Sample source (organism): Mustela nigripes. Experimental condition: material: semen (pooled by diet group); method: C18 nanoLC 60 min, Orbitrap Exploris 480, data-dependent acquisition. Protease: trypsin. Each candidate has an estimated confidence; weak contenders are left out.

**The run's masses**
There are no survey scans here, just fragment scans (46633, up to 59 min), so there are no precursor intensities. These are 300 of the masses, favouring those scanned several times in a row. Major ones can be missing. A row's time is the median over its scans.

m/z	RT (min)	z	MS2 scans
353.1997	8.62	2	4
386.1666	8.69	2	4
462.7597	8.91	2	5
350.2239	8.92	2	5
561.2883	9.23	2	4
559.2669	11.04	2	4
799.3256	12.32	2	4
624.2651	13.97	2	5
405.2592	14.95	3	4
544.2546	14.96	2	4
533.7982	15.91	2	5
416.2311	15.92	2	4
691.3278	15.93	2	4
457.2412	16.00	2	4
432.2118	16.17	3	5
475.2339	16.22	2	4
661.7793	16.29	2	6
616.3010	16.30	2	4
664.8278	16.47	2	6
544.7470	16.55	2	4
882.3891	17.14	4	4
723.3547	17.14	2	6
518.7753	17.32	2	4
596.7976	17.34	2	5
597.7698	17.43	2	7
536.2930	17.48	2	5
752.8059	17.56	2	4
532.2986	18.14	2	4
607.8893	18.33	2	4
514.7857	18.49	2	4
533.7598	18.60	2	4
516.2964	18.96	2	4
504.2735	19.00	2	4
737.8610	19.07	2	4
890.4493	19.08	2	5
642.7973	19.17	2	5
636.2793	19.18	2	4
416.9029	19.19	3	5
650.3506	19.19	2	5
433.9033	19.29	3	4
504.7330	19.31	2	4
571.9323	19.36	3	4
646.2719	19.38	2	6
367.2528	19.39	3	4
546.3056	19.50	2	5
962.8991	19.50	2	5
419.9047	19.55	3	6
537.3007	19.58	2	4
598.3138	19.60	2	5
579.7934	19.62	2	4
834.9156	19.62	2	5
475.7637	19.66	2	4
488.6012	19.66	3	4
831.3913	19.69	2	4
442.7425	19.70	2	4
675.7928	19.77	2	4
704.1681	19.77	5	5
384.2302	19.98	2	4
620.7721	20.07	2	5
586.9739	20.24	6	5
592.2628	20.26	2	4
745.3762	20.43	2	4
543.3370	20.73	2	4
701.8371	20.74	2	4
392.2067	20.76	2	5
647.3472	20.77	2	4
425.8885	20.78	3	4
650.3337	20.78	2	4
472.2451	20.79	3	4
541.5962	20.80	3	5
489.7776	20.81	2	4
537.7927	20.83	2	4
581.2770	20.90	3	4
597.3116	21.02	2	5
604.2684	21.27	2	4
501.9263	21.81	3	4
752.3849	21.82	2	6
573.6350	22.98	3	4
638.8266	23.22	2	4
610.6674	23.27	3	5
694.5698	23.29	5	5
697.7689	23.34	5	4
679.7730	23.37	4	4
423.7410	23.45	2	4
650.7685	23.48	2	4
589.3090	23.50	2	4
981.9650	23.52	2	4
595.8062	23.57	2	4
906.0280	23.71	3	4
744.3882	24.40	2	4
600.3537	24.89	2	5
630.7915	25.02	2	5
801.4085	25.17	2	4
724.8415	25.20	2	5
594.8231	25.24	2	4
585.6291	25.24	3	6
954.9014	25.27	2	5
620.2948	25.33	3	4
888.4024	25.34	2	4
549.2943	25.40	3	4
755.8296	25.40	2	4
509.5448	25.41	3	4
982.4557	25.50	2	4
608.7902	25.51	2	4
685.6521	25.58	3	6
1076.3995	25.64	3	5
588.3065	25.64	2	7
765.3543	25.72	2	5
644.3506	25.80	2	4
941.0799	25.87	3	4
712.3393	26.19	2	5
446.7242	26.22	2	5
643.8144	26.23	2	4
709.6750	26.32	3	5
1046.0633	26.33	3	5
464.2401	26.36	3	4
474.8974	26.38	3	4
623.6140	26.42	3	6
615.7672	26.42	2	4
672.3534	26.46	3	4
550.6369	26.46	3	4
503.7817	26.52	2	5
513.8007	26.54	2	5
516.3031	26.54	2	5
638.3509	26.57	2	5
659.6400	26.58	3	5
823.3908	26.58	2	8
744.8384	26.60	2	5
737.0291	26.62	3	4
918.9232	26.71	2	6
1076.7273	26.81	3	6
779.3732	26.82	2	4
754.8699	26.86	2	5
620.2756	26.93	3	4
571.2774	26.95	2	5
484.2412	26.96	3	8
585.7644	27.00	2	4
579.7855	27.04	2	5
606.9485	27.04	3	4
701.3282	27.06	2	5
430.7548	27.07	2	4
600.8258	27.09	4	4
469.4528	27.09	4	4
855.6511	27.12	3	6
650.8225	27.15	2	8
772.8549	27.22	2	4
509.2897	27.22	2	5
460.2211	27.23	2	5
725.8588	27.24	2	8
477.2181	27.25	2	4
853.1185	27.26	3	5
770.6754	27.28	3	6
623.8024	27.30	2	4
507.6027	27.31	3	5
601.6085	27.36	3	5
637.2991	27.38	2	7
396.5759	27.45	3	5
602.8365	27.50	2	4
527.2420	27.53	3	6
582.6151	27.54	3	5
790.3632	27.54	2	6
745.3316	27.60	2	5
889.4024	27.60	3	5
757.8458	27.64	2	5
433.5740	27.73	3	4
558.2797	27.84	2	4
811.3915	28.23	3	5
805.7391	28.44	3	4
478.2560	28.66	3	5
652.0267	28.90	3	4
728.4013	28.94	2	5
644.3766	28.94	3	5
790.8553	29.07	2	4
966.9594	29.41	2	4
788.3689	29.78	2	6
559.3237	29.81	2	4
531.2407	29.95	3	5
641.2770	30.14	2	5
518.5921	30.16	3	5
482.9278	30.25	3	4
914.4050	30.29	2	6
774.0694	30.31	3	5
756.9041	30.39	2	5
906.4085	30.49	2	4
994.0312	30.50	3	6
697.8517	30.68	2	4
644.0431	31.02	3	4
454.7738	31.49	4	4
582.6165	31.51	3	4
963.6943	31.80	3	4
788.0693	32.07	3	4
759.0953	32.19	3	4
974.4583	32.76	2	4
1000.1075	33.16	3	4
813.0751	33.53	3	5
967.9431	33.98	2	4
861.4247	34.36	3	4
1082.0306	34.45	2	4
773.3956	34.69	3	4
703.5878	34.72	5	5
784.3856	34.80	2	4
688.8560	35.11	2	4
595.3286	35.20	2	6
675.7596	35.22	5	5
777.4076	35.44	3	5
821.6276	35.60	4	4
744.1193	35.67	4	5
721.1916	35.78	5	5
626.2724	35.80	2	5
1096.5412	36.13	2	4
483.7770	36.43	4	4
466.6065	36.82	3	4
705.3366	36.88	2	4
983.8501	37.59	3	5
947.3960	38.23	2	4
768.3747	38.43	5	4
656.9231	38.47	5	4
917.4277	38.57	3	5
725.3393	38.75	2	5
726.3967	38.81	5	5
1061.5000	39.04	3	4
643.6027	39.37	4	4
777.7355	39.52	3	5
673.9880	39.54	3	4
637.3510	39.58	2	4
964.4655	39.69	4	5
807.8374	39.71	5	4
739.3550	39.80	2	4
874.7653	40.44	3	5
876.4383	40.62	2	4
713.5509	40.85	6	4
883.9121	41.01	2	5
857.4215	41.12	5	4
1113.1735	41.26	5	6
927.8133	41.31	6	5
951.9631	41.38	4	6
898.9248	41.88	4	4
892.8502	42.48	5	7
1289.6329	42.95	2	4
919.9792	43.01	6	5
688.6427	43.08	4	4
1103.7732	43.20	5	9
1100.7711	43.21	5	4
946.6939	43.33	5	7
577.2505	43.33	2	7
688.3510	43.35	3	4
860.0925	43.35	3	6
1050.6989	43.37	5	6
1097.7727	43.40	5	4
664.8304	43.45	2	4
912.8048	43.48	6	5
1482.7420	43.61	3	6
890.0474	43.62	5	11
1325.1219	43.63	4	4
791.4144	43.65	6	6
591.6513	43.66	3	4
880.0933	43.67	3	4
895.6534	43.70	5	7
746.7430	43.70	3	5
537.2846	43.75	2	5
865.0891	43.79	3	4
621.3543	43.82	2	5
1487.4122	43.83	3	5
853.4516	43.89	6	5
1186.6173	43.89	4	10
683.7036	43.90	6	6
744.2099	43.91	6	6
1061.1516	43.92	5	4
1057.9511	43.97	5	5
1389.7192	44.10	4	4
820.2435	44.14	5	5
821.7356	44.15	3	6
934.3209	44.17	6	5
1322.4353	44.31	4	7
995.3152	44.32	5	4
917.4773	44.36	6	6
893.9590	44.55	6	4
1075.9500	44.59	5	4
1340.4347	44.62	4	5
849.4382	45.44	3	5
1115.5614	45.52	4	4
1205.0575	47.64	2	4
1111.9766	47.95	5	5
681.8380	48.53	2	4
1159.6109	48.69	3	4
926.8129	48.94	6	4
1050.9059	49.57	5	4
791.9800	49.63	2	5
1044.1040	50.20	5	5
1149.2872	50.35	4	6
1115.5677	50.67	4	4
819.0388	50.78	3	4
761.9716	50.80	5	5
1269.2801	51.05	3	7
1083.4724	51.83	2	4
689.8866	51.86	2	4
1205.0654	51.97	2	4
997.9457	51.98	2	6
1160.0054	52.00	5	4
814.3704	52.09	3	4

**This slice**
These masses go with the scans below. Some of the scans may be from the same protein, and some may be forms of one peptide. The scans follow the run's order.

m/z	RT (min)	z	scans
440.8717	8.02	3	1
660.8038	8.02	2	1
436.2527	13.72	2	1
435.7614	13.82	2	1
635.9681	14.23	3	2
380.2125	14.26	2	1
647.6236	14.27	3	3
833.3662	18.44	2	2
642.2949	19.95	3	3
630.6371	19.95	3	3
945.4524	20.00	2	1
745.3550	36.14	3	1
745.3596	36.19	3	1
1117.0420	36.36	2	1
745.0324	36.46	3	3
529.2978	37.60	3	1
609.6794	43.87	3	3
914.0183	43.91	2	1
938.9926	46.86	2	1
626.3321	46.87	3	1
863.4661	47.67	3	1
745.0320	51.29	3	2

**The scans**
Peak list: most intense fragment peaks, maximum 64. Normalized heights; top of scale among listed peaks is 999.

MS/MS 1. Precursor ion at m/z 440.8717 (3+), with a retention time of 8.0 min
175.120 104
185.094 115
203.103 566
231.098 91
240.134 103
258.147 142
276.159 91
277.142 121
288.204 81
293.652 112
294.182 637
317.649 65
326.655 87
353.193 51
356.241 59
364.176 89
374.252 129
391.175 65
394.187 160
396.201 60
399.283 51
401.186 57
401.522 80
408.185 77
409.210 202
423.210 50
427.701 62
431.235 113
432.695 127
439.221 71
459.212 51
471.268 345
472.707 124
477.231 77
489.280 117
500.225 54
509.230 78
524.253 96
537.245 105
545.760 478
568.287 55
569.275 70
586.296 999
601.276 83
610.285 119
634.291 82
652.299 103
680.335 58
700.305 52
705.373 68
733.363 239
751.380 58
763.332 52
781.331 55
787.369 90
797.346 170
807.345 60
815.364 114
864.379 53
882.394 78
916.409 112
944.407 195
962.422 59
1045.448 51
Likeliest peptide: TEHRPC(+57.02)TYEK
Est. probability: 0.99
Other contenders: -
From: Chromosome 1 open reading frame 56 (C1orf56, M3XYE9, Mustela putorius)
Peaks accounted for: 203.103 = a(2), 545.760 = y(8)^2, 797.346 = y(6), 258.147 = y(2)-H2O, 432.695 = b(7)-H2O^2, 610.285 = y(9)^2, 537.245 = y(8)-NH3^2, 524.253 = b(4), 231.098 = b(2), 276.159 = y(2), 364.176 = y(8)^3, 601.276 = y(9)-H2O^2, 882.394 = b(7), 477.231 = y(7)^2, 439.221 = y(3), 391.175 = b(6)^2, 781.331 = b(6), 864.379 = b(7)-H2O, 700.305 = y(5), 763.332 = b(6)-H2O, 1045.448 = b(8), 423.210 = EHR internal

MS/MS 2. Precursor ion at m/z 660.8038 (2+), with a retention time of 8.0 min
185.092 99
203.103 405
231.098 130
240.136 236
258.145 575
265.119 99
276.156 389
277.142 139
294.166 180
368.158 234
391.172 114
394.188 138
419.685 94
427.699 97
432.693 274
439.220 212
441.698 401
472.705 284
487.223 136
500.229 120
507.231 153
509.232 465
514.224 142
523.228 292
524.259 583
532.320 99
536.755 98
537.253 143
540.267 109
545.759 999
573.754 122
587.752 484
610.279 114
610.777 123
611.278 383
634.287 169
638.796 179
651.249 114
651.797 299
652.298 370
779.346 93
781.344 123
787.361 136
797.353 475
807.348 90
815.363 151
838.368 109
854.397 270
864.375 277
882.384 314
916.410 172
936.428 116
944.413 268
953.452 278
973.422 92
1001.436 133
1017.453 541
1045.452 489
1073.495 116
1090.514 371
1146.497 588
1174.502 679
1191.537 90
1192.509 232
The same neutral mass as scan 1, in a different charge state and at about the same time. Recurring here: scan 1's b(6)^2, b(7), b(8), y(2), y(3), y(6), y(8)^2 and y(9)^2.
Likeliest peptide: TEHRPC(+57.02)TYEK
Est. probability: 0.99
Other contenders: -
From: Chromosome 1 open reading frame 56 (C1orf56, M3XYE9, Mustela putorius)
Peaks accounted for: 545.759 = y(8)^2, 1174.502 = b(9), 1146.497 = a(9), 524.259 = b(4), 258.145 = y(2)-H2O, 1017.453 = a(8), 1045.452 = b(8), 587.752 = b(9)^2, 797.353 = y(6), 203.103 = a(2), 441.698 = b(7)^2, 276.156 = y(2), 1090.514 = y(8), 652.298 = prec-NH3^2, 882.384 = b(7), 651.797 = prec-H2O^2, 523.228 = b(8)^2, 953.452 = y(7), 864.375 = b(7)-H2O, 432.693 = b(7)-H2O^2, 854.397 = a(7), 368.158 = b(3), 439.220 = y(3), 294.166 = HR internal, 507.231 = b(4)-NH3, 537.253 = y(8)-NH3^2, 514.224 = b(8)-H2O^2, 231.098 = b(2), 781.344 = b(6), 610.777 = y(9)^2 isotope, 936.428 = y(7)-NH3, 1073.495 = y(8)-NH3, 651.249 = PC(+57.02)TYE internal, 391.172 = b(6)^2, 610.279 = y(9)^2, 540.267 = y(4), 265.119 = TY internal, 536.755 = y(8)-H2O^2, 779.346 = y(6)-H2O

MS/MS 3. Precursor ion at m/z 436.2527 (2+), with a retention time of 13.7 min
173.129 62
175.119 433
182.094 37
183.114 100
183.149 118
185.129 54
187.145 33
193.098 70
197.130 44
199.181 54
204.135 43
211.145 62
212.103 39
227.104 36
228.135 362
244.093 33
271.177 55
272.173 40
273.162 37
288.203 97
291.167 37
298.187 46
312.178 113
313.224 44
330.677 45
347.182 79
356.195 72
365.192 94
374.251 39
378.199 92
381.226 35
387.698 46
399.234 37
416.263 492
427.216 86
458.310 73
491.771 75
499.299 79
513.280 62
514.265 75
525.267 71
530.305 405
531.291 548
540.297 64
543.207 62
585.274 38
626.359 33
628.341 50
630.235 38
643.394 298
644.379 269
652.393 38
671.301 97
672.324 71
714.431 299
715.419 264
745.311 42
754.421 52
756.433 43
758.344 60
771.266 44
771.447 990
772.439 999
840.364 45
Likeliest peptide: VGALN(+0.98)QLR
Est. probability: 0.98
Other contenders: -
From: Chromosome 1 open reading frame 56 (C1orf56, M3XYE9, Mustela putorius)
Peaks accounted for: 772.439 = y(7), 531.291 = y(4), 416.263 = y(3), 175.119 = y(1), 228.135 = b(3), 644.379 = y(5), 715.419 = y(6), 288.203 = y(2), 378.199 = y(7)-NH3^2, 514.265 = y(4)-NH3, 513.280 = y(4)-H2O, 271.177 = y(2)-NH3, 185.129 = AL internal, 399.234 = y(3)-NH3, 244.093 = N(+0.98)Q internal

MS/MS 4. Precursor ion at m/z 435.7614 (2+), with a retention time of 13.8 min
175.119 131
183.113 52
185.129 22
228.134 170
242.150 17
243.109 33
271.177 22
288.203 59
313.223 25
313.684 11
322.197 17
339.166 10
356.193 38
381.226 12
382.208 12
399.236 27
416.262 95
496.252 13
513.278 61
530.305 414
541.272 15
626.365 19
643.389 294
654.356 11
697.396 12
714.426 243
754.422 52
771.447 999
Relative to scan 3, the neutral mass is about 0.98 Da lighter. Recurring here: that scan's b(3), y(1), y(2) and y(3). Moved by the same mass: that scan's y(4) to 530.305, y(5) to 643.389, y(6) to 714.426, y(7) to 771.447.
Likeliest peptide: VGALNQLR
Est. probability: 0.98
Other contenders: -
From: Chromosome 1 open reading frame 56 (C1orf56, M3XYE9, Mustela putorius)
Peaks accounted for: 771.447 = y(7), 530.305 = y(4), 643.389 = y(5), 714.426 = y(6), 228.134 = b(3), 175.119 = y(1), 416.262 = y(3), 513.278 = y(4)-NH3, 288.203 = y(2), 754.422 = y(7)-NH3, 356.193 = LNQ internal, 243.109 = NQ internal, 399.236 = y(3)-NH3, 185.129 = AL internal, 271.177 = y(2)-NH3, 626.365 = y(5)-NH3, 322.197 = y(5)^2, 242.150 = QL internal, 697.396 = y(6)-NH3, 313.684 = y(5)-NH3^2

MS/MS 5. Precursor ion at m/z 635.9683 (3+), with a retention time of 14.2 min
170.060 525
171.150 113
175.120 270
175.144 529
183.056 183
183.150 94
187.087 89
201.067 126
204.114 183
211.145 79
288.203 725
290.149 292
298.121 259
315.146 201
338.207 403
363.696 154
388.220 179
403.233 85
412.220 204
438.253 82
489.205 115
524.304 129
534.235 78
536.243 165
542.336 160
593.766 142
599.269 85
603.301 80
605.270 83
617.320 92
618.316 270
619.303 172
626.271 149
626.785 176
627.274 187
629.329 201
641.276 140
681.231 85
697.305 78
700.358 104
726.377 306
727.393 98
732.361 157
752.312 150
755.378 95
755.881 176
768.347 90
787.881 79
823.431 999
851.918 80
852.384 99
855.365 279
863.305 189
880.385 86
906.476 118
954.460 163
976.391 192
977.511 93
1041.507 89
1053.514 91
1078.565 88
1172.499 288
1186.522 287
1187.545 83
Likeliest peptide: WQQPSHTAM(+15.99)PPPEDLR
Est. probability: 0.99
Other contenders: -
From: Chromosome 1 open reading frame 56 (C1orf56, M3XYE9, Mustela putorius)
Peaks accounted for: 823.431 = y(7), 288.203 = y(2), 726.377 = y(6), 175.120 = y(1), 298.121 = b(2)-NH3, 412.220 = y(7)^2, 315.146 = b(2), 629.329 = y(5), 732.361 = y(13)^2, 363.696 = y(6)^2, 641.276 = PSHTAM(+15.99) internal, 906.476 = y(8)-CH4SO, 700.358 = y(13)-CH4SO^2, 977.511 = y(9)-CH4SO, 1041.507 = y(9), 403.233 = y(3), 787.881 = y(14)-NH3^2

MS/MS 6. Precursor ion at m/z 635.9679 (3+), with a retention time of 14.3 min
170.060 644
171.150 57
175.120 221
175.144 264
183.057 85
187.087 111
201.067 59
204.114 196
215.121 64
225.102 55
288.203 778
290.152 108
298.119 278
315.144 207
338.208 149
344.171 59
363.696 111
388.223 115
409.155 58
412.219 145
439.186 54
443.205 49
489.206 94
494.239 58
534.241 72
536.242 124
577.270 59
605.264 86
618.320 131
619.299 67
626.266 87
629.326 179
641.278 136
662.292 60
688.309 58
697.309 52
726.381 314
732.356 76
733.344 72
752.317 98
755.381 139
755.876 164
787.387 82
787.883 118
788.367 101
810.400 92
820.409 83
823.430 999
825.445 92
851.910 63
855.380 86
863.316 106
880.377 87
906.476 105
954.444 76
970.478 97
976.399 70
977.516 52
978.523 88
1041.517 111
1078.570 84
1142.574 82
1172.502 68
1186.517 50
The same precursor as scan 5 and at about the same time. The peaks in common include scan 5's y(2), y(5), y(6), y(6)^2, y(7), y(7)^2, y(9) and y(13)^2.
Likeliest peptide: WQQPSHTAM(+15.99)PPPEDLR
Est. probability: 0.99
Other contenders: -
From: Chromosome 1 open reading frame 56 (C1orf56, M3XYE9, Mustela putorius)
Peaks accounted for: 823.430 = y(7), 288.203 = y(2), 726.381 = y(6), 298.119 = b(2)-NH3, 175.120 = y(1), 315.144 = b(2), 629.326 = y(5), 412.219 = y(7)^2, 641.278 = PSHTAM(+15.99) internal, 787.883 = y(14)-NH3^2, 363.696 = y(6)^2, 1041.517 = y(9), 906.476 = y(8)-CH4SO, 970.478 = y(8), 787.387 = y(14)-H2O^2, 732.356 = y(13)^2, 851.910 = y(15)-NH3^2, 494.239 = PSHTA internal, 439.186 = PPED internal, 443.205 = b(3)

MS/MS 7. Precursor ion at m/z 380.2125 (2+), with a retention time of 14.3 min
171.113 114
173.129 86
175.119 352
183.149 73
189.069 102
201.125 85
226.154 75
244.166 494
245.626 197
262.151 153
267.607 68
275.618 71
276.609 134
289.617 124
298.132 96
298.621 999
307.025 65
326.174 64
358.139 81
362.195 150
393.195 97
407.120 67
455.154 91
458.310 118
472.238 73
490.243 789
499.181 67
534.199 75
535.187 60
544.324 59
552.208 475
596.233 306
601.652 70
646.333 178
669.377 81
Likeliest peptide: LGVPMSR
Est. probability: 0.99
Other contenders: -
From: Chromosome 1 open reading frame 56 (C1orf56, M3XYE9, Mustela putorius)
Peaks accounted for: 490.243 = y(4), 175.119 = y(1), 245.626 = y(4)^2, 646.333 = y(6), 262.151 = y(2), 171.113 = b(2), 393.195 = y(3), 472.238 = y(4)-H2O

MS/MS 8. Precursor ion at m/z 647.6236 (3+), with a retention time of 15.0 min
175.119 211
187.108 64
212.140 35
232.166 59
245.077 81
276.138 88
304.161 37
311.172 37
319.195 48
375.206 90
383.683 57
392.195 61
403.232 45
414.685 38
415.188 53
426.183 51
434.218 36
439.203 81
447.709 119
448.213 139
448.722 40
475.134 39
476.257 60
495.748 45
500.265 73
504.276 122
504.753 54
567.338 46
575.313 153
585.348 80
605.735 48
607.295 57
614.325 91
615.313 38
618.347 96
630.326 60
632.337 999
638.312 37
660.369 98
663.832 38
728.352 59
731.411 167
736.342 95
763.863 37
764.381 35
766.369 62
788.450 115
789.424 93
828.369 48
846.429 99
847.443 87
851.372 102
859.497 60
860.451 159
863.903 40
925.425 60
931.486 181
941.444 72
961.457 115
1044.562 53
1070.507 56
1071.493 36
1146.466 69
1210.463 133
Likeliest peptide: M(+15.99)KVTMEDEDDVGATVER
Est. probability: 0.99
Other contenders: -
From: Chromosome 1 open reading frame 56 (C1orf56, M3XYE9, Mustela putorius)
Peaks accounted for: 632.337 = y(6), 175.119 = y(1), 731.411 = y(7), 575.313 = y(5), 1210.463 = b(10), 504.276 = y(4), 961.457 = y(9), 851.372 = b(7), 846.429 = y(8), 736.342 = b(6), 614.325 = y(6)-H2O, 375.206 = b(3), 276.138 = b(2), 245.077 = ED internal, 1146.466 = b(10)-CH4SO, 476.257 = b(4), 607.295 = b(5), 426.183 = b(7)^2, 605.735 = b(10)^2, 403.232 = y(3), 475.134 = DEDD internal, 615.313 = y(6)-NH3, 304.161 = y(2), 212.140 = b(2)-CH4SO
Probably mixed in: QRHESQQLAAETEALAR (3+), giving 660.369 = y(6), 860.451 = y(8), 931.486 = y(9), 1044.562 = y(10)

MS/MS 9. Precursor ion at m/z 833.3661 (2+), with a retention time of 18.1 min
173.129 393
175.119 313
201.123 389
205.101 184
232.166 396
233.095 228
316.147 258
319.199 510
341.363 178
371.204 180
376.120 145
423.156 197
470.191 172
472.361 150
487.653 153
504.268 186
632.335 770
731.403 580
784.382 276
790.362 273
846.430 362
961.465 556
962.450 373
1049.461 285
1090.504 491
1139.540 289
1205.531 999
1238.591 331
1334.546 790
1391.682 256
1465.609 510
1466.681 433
Compared with scan 8, the neutral mass is about 275.13 Da lighter. Shared peaks include scan 8's y(1), y(4), y(6), y(7), y(8) and y(9). Shifted by that mass: that scan's b(4) to 201.123 (b(2) here).
Likeliest peptide: VTMEDEDDVGATVER
Est. probability: 0.99
Other contenders: -
From: Chromosome 1 open reading frame 56 (C1orf56, M3XYE9, Mustela putorius)
Peaks accounted for: 1205.531 = y(11), 1334.546 = y(12), 632.335 = y(6), 731.403 = y(7), 961.465 = y(9), 1465.609 = y(13), 1090.504 = y(10), 173.129 = a(2), 201.123 = b(2), 846.430 = y(8), 175.119 = y(1), 233.095 = TM internal, 504.268 = y(4), 205.101 = TM-CO internal

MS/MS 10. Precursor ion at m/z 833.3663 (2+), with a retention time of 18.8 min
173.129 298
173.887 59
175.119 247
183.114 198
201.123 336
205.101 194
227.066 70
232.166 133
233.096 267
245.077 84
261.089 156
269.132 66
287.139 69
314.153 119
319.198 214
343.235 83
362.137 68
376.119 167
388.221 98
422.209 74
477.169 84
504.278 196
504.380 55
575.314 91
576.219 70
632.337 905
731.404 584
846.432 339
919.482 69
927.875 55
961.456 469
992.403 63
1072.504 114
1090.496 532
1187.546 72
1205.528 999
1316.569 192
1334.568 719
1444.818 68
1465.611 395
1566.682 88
The same precursor as scan 9. Recurring here: scan 9's y(6), y(7), y(8), y(9), y(10), y(11), y(12) and y(13).
Likeliest peptide: VTMEDEDDVGATVER
Est. probability: 0.99
Other contenders: -
From: Chromosome 1 open reading frame 56 (C1orf56, M3XYE9, Mustela putorius)
Peaks accounted for: 1205.528 = y(11), 632.337 = y(6), 1334.568 = y(12), 731.404 = y(7), 1090.496 = y(10), 961.456 = y(9), 1465.611 = y(13), 846.432 = y(8), 201.123 = b(2), 173.129 = a(2), 233.096 = TM internal, 175.119 = y(1), 183.114 = b(2)-H2O, 504.278 = y(4), 205.101 = TM-CO internal, 1316.569 = y(12)-H2O, 376.119 = MED internal, 261.089 = ME internal, 314.153 = b(3)-H2O, 575.314 = y(5), 245.077 = ED internal, 227.066 = ED-H2O internal, 362.137 = TME internal

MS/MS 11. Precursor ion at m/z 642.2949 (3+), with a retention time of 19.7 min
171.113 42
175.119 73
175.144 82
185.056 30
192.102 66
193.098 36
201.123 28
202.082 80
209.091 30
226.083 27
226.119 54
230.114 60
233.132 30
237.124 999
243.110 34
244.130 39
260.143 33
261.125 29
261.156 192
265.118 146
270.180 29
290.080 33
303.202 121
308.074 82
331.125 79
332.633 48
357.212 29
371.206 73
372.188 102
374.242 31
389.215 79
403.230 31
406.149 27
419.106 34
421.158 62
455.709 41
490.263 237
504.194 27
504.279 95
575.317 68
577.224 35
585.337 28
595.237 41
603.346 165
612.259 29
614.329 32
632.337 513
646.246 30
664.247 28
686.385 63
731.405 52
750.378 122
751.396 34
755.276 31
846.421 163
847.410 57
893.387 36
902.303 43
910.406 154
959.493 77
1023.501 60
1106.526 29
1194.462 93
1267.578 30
Compared with scan 8, this peptide measures about 15.99 Da lighter. The peaks in common include that scan's y(1), y(3), y(4), y(5), y(6) and y(7). Shifted by that mass: that scan's b(10) to 1194.462.
Likeliest peptide: MKVTMEDEDDVGATVER
Est. probability: 0.99
Other contenders: -
From: Chromosome 1 open reading frame 56 (C1orf56, M3XYE9, Mustela putorius)
Peaks accounted for: 632.337 = y(6), 504.279 = y(4), 1194.462 = b(10), 175.119 = y(1), 575.317 = y(5), 230.114 = GAT internal, 731.405 = y(7), 244.130 = y(4)-NH3^2, 260.143 = b(2), 614.329 = y(6)-H2O, 403.230 = y(3)
Probably mixed in: TYSNEC(+57.02)M(+15.99)LC(+57.02)M(+15.99)LTQNK (3+), giving 261.156 = y(2), 265.118 = b(2), 389.215 = y(3), 490.263 = y(4), 595.237 = b(5), 603.346 = y(5), 750.378 = y(6), 902.303 = b(7), 1023.501 = y(8)

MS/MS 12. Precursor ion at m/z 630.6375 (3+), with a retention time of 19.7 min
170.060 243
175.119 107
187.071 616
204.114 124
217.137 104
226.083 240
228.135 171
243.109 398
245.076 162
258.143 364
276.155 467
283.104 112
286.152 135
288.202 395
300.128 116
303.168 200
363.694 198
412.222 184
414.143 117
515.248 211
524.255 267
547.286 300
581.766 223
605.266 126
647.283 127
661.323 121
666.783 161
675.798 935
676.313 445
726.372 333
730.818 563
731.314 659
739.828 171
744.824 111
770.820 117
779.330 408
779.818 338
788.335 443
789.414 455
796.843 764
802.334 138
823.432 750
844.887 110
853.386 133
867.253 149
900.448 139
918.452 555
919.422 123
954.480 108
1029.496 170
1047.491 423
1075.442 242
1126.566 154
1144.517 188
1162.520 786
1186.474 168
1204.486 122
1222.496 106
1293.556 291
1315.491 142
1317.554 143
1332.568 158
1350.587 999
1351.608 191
Compared with scan 6, this peptide measures about 15.99 Da lighter. Shared peaks include scan 6's y(1), y(2), y(6), y(6)^2, y(7) and y(7)^2. Moved by the same mass: that scan's y(8) to 954.480.
Likeliest peptide: WQQPSHTAMPPPEDLR
Est. probability: 0.90
Other contenders: -
From: Chromosome 1 open reading frame 56 (C1orf56, M3XYE9, Mustela putorius)
Peaks accounted for: 823.432 = y(7), 288.202 = y(2), 726.372 = y(6), 515.248 = y(4)-NH3, 363.694 = y(6)^2, 412.222 = y(7)^2, 1126.566 = y(10), 919.422 = b(8)-NH3, 954.480 = y(8), 175.119 = y(1)
Probably mixed in: DAINQGMDEELERDEK (3+), giving 187.071 = b(2), 276.155 = y(2), 547.286 = y(4), 789.414 = y(6), 918.452 = y(7), 1047.491 = y(8), 1162.520 = y(9), 1350.587 = y(11)

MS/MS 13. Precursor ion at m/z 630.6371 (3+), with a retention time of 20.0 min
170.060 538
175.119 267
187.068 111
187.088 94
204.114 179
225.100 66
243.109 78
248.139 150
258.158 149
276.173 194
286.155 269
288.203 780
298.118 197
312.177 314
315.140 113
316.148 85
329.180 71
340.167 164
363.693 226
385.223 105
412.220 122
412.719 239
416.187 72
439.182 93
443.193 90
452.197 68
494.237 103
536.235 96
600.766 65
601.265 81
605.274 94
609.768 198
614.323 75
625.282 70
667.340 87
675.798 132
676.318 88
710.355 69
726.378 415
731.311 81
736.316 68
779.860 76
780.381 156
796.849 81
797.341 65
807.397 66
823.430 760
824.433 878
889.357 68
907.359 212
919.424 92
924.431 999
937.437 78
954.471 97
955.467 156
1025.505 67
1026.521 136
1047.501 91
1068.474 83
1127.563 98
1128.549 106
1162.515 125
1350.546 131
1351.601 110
The same precursor as scan 12 and at about the same time. Recurring here: scan 12's y(1), y(2), y(6), y(6)^2, y(7), y(7)^2 and y(8).
Likeliest peptide: WQQPSHTAMPPPEDLR
Est. probability: 0.90
Other contenders: -
From: Chromosome 1 open reading frame 56 (C1orf56, M3XYE9, Mustela putorius)
Peaks accounted for: 288.203 = y(2), 823.430 = y(7), 726.378 = y(6), 175.119 = y(1), 363.693 = y(6)^2, 298.118 = b(2)-NH3, 412.220 = y(7)^2, 385.223 = y(3)-H2O, 494.237 = PSHTA internal, 954.471 = y(8), 536.235 = PPPED internal, 439.182 = PPED internal, 937.437 = y(8)-NH3, 1025.505 = y(9)

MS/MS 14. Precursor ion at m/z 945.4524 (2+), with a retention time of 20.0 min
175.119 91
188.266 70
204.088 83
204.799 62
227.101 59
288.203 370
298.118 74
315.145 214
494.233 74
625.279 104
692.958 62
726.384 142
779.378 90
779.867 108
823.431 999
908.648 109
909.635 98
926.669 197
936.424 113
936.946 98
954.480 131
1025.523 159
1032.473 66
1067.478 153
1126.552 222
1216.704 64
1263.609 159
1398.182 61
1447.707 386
Same neutral mass as scan 12, at another charge and at about the same time. Recurring here: that scan's y(1), y(2), y(6), y(7), y(8) and y(10).
Likeliest peptide: WQQPSHTAMPPPEDLR
Est. probability: 0.99
Other contenders: -
From: Chromosome 1 open reading frame 56 (C1orf56, M3XYE9, Mustela putorius)
Peaks accounted for: 823.431 = y(7), 1447.707 = y(13), 288.203 = y(2), 1126.552 = y(10), 315.145 = b(2), 1263.609 = y(11), 1025.523 = y(9), 1067.478 = b(9), 726.384 = y(6), 954.480 = y(8), 936.424 = b(8), 779.867 = y(14)-NH3^2, 625.279 = PSHTAM internal, 936.946 = prec-NH3^2, 175.119 = y(1), 779.378 = y(14)-H2O^2, 494.233 = PSHTA internal, 298.118 = b(2)-NH3, 227.101 = PE internal

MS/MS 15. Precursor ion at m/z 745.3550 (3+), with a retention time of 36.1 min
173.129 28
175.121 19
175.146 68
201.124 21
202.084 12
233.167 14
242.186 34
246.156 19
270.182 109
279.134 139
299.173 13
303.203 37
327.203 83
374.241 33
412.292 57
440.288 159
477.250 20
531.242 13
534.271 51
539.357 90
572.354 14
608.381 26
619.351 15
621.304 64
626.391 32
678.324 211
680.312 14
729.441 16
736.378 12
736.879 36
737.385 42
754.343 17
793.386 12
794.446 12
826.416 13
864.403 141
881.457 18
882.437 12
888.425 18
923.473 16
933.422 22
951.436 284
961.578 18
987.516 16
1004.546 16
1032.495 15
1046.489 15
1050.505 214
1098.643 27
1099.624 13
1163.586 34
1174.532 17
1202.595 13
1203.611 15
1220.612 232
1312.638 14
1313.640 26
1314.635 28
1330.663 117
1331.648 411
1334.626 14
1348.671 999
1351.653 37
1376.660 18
Likeliest peptide: no confident match

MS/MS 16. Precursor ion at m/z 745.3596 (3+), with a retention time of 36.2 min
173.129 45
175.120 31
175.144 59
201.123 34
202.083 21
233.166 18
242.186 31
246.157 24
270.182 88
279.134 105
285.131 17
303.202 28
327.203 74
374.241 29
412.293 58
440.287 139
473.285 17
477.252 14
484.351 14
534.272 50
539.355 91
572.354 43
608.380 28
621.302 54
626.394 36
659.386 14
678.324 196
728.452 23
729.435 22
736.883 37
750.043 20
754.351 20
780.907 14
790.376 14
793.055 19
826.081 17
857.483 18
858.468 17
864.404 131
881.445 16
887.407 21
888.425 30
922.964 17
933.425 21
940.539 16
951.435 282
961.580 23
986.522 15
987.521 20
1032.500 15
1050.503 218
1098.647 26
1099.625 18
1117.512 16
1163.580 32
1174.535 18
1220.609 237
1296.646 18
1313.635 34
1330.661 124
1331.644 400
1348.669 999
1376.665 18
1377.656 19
Likeliest peptide: unknown

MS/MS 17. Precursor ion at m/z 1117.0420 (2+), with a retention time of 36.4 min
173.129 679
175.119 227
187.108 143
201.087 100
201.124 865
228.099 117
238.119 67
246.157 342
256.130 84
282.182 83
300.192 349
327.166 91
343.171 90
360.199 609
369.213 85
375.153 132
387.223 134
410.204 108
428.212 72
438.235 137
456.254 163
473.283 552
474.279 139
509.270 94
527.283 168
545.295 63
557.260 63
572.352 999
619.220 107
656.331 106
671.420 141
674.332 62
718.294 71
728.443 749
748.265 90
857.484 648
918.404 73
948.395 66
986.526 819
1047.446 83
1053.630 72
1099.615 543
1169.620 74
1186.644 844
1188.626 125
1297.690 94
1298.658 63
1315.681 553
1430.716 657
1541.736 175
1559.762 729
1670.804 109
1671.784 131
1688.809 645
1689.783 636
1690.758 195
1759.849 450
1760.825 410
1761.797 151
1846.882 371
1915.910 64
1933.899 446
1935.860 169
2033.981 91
Likeliest peptide: SIVSSAEEDESLEEGVVINAR
Est. probability: 0.99
Other contenders: -
From: Chromosome 1 open reading frame 56 (C1orf56, M3XYE9, Mustela putorius)
Peaks accounted for: 572.352 = y(5), 201.124 = b(2), 1186.644 = y(11), 986.526 = y(9), 728.443 = y(7), 1559.762 = y(14), 173.129 = a(2), 1430.716 = y(13), 857.484 = y(8), 1688.809 = y(15), 360.199 = y(3), 1315.681 = y(12), 473.283 = y(4), 1099.615 = y(10), 1759.849 = y(16), 1933.899 = y(18), 1760.825 = b(17), 1846.882 = y(17), 300.192 = b(3), 246.157 = y(2), 175.119 = y(1), 1541.736 = y(14)-H2O, 527.283 = b(6)-H2O, 187.108 = VS internal, 671.420 = y(6), 387.223 = b(4), 375.153 = SSAE internal, 1671.784 = y(15)-NH3, 1670.804 = y(15)-H2O, 656.331 = b(7)-H2O, 201.087 = AE internal, 1297.690 = y(12)-H2O, 343.171 = y(3)-NH3, 369.213 = b(4)-H2O, 282.182 = b(3)-H2O, 1047.446 = b(10), 1169.620 = y(11)-NH3, 918.404 = b(9), 1915.910 = y(18)-H2O, 1298.658 = y(12)-NH3, 545.295 = b(6), 674.332 = b(7)

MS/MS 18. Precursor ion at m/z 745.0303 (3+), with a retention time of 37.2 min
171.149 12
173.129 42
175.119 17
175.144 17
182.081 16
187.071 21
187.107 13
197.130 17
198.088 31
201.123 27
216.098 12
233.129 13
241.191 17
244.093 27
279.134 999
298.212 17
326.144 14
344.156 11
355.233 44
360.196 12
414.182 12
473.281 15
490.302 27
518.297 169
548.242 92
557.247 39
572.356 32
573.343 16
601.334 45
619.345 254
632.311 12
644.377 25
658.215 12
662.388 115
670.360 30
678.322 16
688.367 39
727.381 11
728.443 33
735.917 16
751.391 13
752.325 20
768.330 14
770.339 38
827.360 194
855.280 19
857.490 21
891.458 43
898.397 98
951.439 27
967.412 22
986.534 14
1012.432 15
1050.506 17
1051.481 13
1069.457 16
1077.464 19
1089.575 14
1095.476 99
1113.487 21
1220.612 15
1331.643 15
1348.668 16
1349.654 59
The same neutral mass as scan 17, at another charge. The peaks in common include that scan's b(2), y(1), y(3), y(4), y(5), y(7), y(8) and y(9).
Likeliest peptide: SIVSSAEEDESLEEGVVINAR
Est. probability: 0.90
Other contenders: -
From: Chromosome 1 open reading frame 56 (C1orf56, M3XYE9, Mustela putorius)
Peaks accounted for: 173.129 = a(2), 728.443 = y(7), 572.356 = y(5), 201.123 = b(2), 857.490 = y(8), 175.119 = y(1), 473.281 = y(4), 986.534 = y(9), 360.196 = y(3)

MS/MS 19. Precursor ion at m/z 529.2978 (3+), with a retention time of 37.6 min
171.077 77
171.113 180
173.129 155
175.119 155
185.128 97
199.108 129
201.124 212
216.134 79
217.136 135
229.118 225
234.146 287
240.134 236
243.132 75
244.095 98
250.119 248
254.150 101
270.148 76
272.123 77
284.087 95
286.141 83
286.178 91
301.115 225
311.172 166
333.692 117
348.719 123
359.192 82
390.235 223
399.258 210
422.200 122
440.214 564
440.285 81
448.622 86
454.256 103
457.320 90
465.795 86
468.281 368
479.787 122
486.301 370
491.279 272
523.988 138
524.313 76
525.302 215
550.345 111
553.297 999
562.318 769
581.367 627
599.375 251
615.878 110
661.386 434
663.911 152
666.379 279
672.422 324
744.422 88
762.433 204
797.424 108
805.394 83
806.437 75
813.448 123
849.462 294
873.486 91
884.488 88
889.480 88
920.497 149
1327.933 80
Likeliest peptide: PAAAELLASTVATGVSK
Est. probability: 0.99
Other contenders: -
From: Chromosome 1 open reading frame 56 (C1orf56, M3XYE9, Mustela putorius)
Peaks accounted for: 553.297 = b(6), 562.318 = y(6), 440.214 = b(5), 661.386 = y(7), 849.462 = y(9), 234.146 = y(2), 666.379 = b(7), 491.279 = y(5), 240.134 = b(3), 390.235 = y(4), 525.302 = a(6), 201.124 = TV internal, 762.433 = y(8), 171.113 = VA internal, 311.172 = b(4), 173.129 = TV-CO internal, 920.497 = y(10), 422.200 = b(5)-H2O, 185.128 = LA internal, 744.422 = y(8)-H2O, 359.192 = ASTV internal, 216.134 = y(2)-H2O, 272.123 = AAE internal, 243.132 = EL internal, 806.437 = b(9)-H2O

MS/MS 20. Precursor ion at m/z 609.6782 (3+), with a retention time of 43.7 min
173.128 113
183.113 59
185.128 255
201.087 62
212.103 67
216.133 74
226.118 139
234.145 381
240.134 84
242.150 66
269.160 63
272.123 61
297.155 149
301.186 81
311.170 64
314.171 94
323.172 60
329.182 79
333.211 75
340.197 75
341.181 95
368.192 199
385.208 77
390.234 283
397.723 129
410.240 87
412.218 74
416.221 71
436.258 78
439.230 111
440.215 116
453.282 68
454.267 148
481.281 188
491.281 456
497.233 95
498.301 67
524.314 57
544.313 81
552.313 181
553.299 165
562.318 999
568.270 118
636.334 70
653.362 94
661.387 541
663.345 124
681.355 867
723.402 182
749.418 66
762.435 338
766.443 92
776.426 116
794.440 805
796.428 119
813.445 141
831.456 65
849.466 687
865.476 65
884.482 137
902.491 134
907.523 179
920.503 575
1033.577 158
Against scan 19, the neutral mass is about 241.14 Da heavier. The peaks in common include scan 19's y(2), y(4), y(5), y(6), y(7), y(8), y(9) and y(10). Moved by the same mass: that scan's b(3) to 481.281 (b(6) here), b(4) to 552.313 (b(7) here), b(5) to 681.355 (b(8) here), b(6) to 794.440 (b(9) here), b(7) to 907.523 (b(10) here).
Likeliest peptide: LAGPAAAELLASTVATGVSK
Est. probability: 0.99
Other contenders: -
From: Chromosome 1 open reading frame 56 (C1orf56, M3XYE9, Mustela putorius)
Peaks accounted for: 562.318 = y(6), 681.355 = b(8), 794.440 = b(9), 849.466 = y(9), 920.503 = y(10), 661.387 = y(7), 491.281 = y(5), 234.145 = y(2), 762.435 = y(8), 390.234 = y(4), 185.128 = b(2), 481.281 = b(6), 552.313 = b(7), 907.523 = b(10), 553.299 = PAAAEL internal, 1033.577 = y(11), 297.155 = AGPA internal, 813.445 = y(18)-NH3^2, 226.118 = AGP internal, 902.491 = y(10)-H2O, 663.345 = b(8)-H2O, 776.426 = b(9)-H2O, 440.215 = PAAAE internal, 314.171 = AEL internal, 653.362 = a(8), 766.443 = a(9), 410.240 = b(5), 240.134 = PAA internal, 544.313 = y(6)-H2O, 329.182 = VATG internal, 385.208 = AAEL internal, 333.211 = y(3), 216.133 = y(2)-H2O, 453.282 = a(6), 242.150 = b(3), 831.456 = y(9)-H2O, 311.170 = PAAA internal, 201.087 = AE internal, 272.123 = AAE internal

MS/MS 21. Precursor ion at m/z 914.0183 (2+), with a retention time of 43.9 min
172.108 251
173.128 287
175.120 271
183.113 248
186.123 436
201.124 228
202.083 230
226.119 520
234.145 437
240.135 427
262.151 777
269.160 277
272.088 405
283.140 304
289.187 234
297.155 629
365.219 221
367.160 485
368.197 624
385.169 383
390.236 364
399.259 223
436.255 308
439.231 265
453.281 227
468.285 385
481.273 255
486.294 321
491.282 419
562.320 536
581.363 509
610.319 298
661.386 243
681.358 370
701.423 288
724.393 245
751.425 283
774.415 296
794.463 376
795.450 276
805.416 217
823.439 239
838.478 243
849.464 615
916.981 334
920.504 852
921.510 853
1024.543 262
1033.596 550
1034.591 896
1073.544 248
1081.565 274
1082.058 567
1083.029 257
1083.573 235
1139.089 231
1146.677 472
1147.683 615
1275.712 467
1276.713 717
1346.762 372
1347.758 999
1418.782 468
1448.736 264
The same neutral mass as scan 20, in a different charge state and at about the same time. Recurring here: scan 20's y(2), y(4), y(5), y(6), y(7), y(9), y(10) and y(11).
Likeliest peptide: LAGPAAAELLASTVATGVSK
Est. probability: 0.99
Other contenders: -
From: Chromosome 1 open reading frame 56 (C1orf56, M3XYE9, Mustela putorius)
Peaks accounted for: 921.510 = y(10) isotope, 920.504 = y(10), 1276.713 = y(13) isotope, 297.155 = AGPA internal, 849.464 = y(9), 1147.683 = y(12) isotope, 1033.596 = y(11), 562.320 = y(6), 226.119 = AGP internal, 1146.677 = y(12), 1275.712 = y(13), 234.145 = y(2), 240.135 = PAA internal, 491.282 = y(5), 1346.762 = y(14), 681.358 = b(8), 390.236 = y(4), 481.273 = b(6), 661.386 = y(7), 453.281 = a(6)

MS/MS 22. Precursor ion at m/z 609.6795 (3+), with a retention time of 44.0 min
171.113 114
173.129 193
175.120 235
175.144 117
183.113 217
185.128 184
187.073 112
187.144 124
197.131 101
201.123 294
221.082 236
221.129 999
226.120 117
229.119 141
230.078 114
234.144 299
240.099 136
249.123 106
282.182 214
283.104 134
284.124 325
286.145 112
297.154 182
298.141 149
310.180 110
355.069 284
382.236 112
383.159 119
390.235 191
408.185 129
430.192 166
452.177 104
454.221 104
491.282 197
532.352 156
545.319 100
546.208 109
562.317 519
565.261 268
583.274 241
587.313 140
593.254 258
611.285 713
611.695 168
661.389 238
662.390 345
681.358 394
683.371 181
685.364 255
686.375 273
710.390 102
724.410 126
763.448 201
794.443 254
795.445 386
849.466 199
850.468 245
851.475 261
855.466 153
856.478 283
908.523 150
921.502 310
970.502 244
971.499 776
Same precursor as scan 20 and at about the same time. Shared peaks include that scan's b(8), b(9), y(2), y(4), y(5), y(6), y(7) and y(9).
Likeliest peptide: LAGPAAAELLASTVATGVSK
Est. probability: 0.90
Other contenders: -
From: Chromosome 1 open reading frame 56 (C1orf56, M3XYE9, Mustela putorius)
Peaks accounted for: 562.317 = y(6), 681.358 = b(8), 234.144 = y(2), 794.443 = b(9), 661.389 = y(7), 849.466 = y(9), 491.282 = y(5), 390.235 = y(4), 185.128 = b(2)

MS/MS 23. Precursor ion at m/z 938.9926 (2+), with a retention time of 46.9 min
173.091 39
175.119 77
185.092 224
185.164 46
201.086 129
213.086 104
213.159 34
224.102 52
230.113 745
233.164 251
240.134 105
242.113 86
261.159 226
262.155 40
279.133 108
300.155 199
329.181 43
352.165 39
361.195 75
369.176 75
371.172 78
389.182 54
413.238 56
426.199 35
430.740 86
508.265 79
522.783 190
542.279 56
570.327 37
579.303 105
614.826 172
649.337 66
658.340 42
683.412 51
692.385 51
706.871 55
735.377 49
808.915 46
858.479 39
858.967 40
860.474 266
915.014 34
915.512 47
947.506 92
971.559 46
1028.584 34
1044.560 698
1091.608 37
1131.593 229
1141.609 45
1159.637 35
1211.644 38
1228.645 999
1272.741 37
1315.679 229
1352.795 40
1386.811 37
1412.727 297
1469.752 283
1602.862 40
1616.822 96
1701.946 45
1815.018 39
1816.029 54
Likeliest peptide: LFFGPSPSPSPALAFWR
Est. probability: 0.99
Other contenders: -
From: Chromosome 1 open reading frame 56 (C1orf56, M3XYE9, Mustela putorius)
Peaks accounted for: 1228.645 = y(11), 1044.560 = y(9), 1412.727 = y(13), 1469.752 = y(14), 860.474 = y(7), 233.164 = a(2), 1131.593 = y(10), 1315.679 = y(12), 261.159 = b(2), 185.092 = PS internal, 522.783 = y(9)^2, 614.826 = y(11)^2, 579.303 = y(4), 1616.822 = y(15), 947.506 = y(8), 242.113 = GPS internal, 508.265 = y(3), 175.119 = y(1), 361.195 = y(2), 369.176 = PSPS internal, 649.337 = b(6), 706.871 = y(13)^2, 389.182 = FGPS internal, 224.102 = GPS-H2O internal, 692.385 = y(5), 735.377 = y(14)^2, 808.915 = y(15)^2, 658.340 = y(12)^2, 352.165 = FFG internal

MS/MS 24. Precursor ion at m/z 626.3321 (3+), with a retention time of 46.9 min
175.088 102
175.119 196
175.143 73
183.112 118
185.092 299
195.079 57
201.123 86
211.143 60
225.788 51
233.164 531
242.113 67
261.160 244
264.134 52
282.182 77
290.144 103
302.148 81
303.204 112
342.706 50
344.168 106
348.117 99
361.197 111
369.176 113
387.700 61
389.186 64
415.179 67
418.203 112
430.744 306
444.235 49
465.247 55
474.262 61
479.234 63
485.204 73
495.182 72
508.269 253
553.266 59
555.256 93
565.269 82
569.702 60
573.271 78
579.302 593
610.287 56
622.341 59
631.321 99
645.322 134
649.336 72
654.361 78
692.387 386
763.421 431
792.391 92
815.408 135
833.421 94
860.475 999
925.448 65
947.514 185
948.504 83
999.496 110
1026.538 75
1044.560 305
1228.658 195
Same neutral mass as scan 23, in a different charge state and at about the same time. Shared peaks include scan 23's y(2), y(3), y(4), y(5), y(7), y(8), y(9) and y(11).
Likeliest peptide: LFFGPSPSPSPALAFWR
Est. probability: 0.99
Other contenders: -
From: Chromosome 1 open reading frame 56 (C1orf56, M3XYE9, Mustela putorius)
Peaks accounted for: 860.475 = y(7), 579.302 = y(4), 233.164 = a(2), 763.421 = y(6), 692.387 = y(5), 430.744 = y(7)^2, 1044.560 = y(9), 185.092 = PS internal, 508.269 = y(3), 261.160 = b(2), 175.119 = y(1), 1228.658 = y(11), 947.514 = y(8), 815.408 = b(8)-H2O, 369.176 = PSPS internal, 361.197 = y(2), 999.496 = b(10)-H2O, 344.168 = y(2)-NH3, 631.321 = b(6)-H2O, 833.421 = b(8), 302.148 = FGP internal, 282.182 = PAL internal, 1026.538 = y(9)-H2O, 649.336 = b(6), 242.113 = GPS internal, 474.262 = y(8)^2, 553.266 = PSPSPS internal, 465.247 = b(4)

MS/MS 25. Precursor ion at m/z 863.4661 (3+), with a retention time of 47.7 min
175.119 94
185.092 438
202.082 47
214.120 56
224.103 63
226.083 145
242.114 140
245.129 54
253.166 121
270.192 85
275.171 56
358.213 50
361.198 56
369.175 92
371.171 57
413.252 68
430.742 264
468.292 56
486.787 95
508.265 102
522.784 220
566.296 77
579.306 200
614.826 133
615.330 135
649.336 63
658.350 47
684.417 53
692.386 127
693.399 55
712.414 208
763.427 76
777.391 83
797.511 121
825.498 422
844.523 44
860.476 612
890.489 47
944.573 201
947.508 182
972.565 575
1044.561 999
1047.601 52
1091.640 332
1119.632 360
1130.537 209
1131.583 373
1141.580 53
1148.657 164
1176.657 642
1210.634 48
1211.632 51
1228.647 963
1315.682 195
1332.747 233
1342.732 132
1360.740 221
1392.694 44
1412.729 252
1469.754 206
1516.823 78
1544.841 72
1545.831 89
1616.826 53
Against scan 24, the neutral mass is about 711.40 Da heavier. Recurring here: scan 24's y(4), y(5), y(6), y(7), y(7)^2, y(8), y(9) and y(11). Moved by the same mass: that scan's b(2) to 972.565 (b(8) here), b(4) to 1176.657 (b(10) here), b(6) to 1360.740 (b(12) here).
Likeliest peptide: IRPTPFLFFGPSPSPSPALAFWR
Est. probability: 0.99
Other contenders: -
From: Chromosome 1 open reading frame 56 (C1orf56, M3XYE9, Mustela putorius)
Peaks accounted for: 1044.561 = y(9), 1228.647 = y(11), 1176.657 = b(10), 860.476 = y(7), 972.565 = b(8), 185.092 = PS internal, 825.498 = b(7), 1131.583 = y(10), 1119.632 = b(9), 1091.640 = a(9), 430.742 = y(7)^2, 1412.729 = y(13), 1332.747 = a(12), 1360.740 = b(12), 522.784 = y(9)^2, 712.414 = b(6), 1469.754 = y(14), 944.573 = a(8), 579.306 = y(4), 1315.682 = y(12), 947.508 = y(8), 1148.657 = a(10), 242.114 = GPS internal, 615.330 = y(11)^2 isotope, 614.826 = y(11)^2, 1342.732 = b(12)-H2O, 692.386 = y(5), 253.166 = b(2)-NH3, 508.265 = y(3), 486.787 = b(8)^2, 175.119 = y(1), 369.175 = PSPS internal, 270.192 = b(2), 566.296 = y(10)^2, 763.427 = y(6), 413.252 = b(7)^2, 224.103 = GPS-H2O internal, 649.336 = y(12)-H2O^2, 361.198 = y(2), 468.292 = b(4), 245.129 = PF internal, 684.417 = a(6), 1616.826 = y(15), 1211.632 = y(11)-H2O isotope, 358.213 = PFL internal, 1210.634 = y(11)-H2O

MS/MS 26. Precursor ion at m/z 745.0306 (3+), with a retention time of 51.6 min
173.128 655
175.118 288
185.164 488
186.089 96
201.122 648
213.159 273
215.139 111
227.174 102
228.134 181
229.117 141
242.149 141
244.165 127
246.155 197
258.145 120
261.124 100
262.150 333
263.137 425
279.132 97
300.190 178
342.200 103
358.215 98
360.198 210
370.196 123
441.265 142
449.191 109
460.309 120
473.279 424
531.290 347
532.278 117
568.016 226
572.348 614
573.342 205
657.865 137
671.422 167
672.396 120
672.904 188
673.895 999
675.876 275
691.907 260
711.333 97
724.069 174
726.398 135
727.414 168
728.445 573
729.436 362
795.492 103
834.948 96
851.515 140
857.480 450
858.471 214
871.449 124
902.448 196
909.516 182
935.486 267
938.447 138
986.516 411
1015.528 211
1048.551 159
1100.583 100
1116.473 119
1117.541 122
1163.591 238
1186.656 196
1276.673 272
The same neutral mass as scan 17, at another charge, but 15 min later. The peaks in common include that scan's y(2), y(3), y(4), y(5), y(6), y(7), y(8) and y(9).
Likeliest peptide: SIVSSAEEDESLEEGVVINAR
Est. probability: 0.99
Other contenders: -
From: Chromosome 1 open reading frame 56 (C1orf56, M3XYE9, Mustela putorius)
Peaks accounted for: 173.128 = a(2), 201.122 = b(2), 572.348 = y(5), 728.445 = y(7), 857.480 = y(8), 473.279 = y(4), 986.516 = y(9), 175.118 = y(1), 360.198 = y(3), 246.155 = y(2), 300.190 = b(3), 671.422 = y(6), 1116.473 = b(11)-H2O

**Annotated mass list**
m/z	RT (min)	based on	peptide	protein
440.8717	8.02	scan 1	TEHRPC(+57.02)TYEK	C1orf56
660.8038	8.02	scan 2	TEHRPC(+57.02)TYEK	C1orf56
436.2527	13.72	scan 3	VGALN(+0.98)QLR	C1orf56
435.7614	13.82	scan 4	VGALNQLR	C1orf56
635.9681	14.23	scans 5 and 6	WQQPSHTAM(+15.99)PPPEDLR	C1orf56
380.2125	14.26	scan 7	LGVPMSR	C1orf56
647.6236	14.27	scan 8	M(+15.99)KVTMEDEDDVGATVER	C1orf56
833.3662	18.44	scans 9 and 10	VTMEDEDDVGATVER	C1orf56
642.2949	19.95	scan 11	MKVTMEDEDDVGATVER	C1orf56
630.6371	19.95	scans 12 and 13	WQQPSHTAMPPPEDLR	C1orf56
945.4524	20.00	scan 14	WQQPSHTAMPPPEDLR	C1orf56
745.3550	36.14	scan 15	unlabelled	-
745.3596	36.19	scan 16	unlabelled	-
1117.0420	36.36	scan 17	SIVSSAEEDESLEEGVVINAR	C1orf56
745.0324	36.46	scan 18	SIVSSAEEDESLEEGVVINAR	C1orf56
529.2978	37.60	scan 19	PAAAELLASTVATGVSK	C1orf56
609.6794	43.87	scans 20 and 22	LAGPAAAELLASTVATGVSK	C1orf56
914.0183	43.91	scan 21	LAGPAAAELLASTVATGVSK	C1orf56
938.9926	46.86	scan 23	LFFGPSPSPSPALAFWR	C1orf56
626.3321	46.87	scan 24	LFFGPSPSPSPALAFWR	C1orf56
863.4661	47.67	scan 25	IRPTPFLFFGPSPSPSPALAFWR	C1orf56
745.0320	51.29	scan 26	SIVSSAEEDESLEEGVVINAR	C1orf56

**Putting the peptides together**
- Scans 1, 2, 3, 4, 5, 6, 7, 8, 9, 10, 11, 12, 13, 14, 17, 18, 19, 20, 21, 22, 23, 24, 25 and 26: 11 peptides of Chromosome 1 open reading frame 56 (C1orf56, M3XYE9, Mustela putorius). These scans cover residues 38-44, 58-115, 185-200, 235-252 and 290-312 of its 340 residues.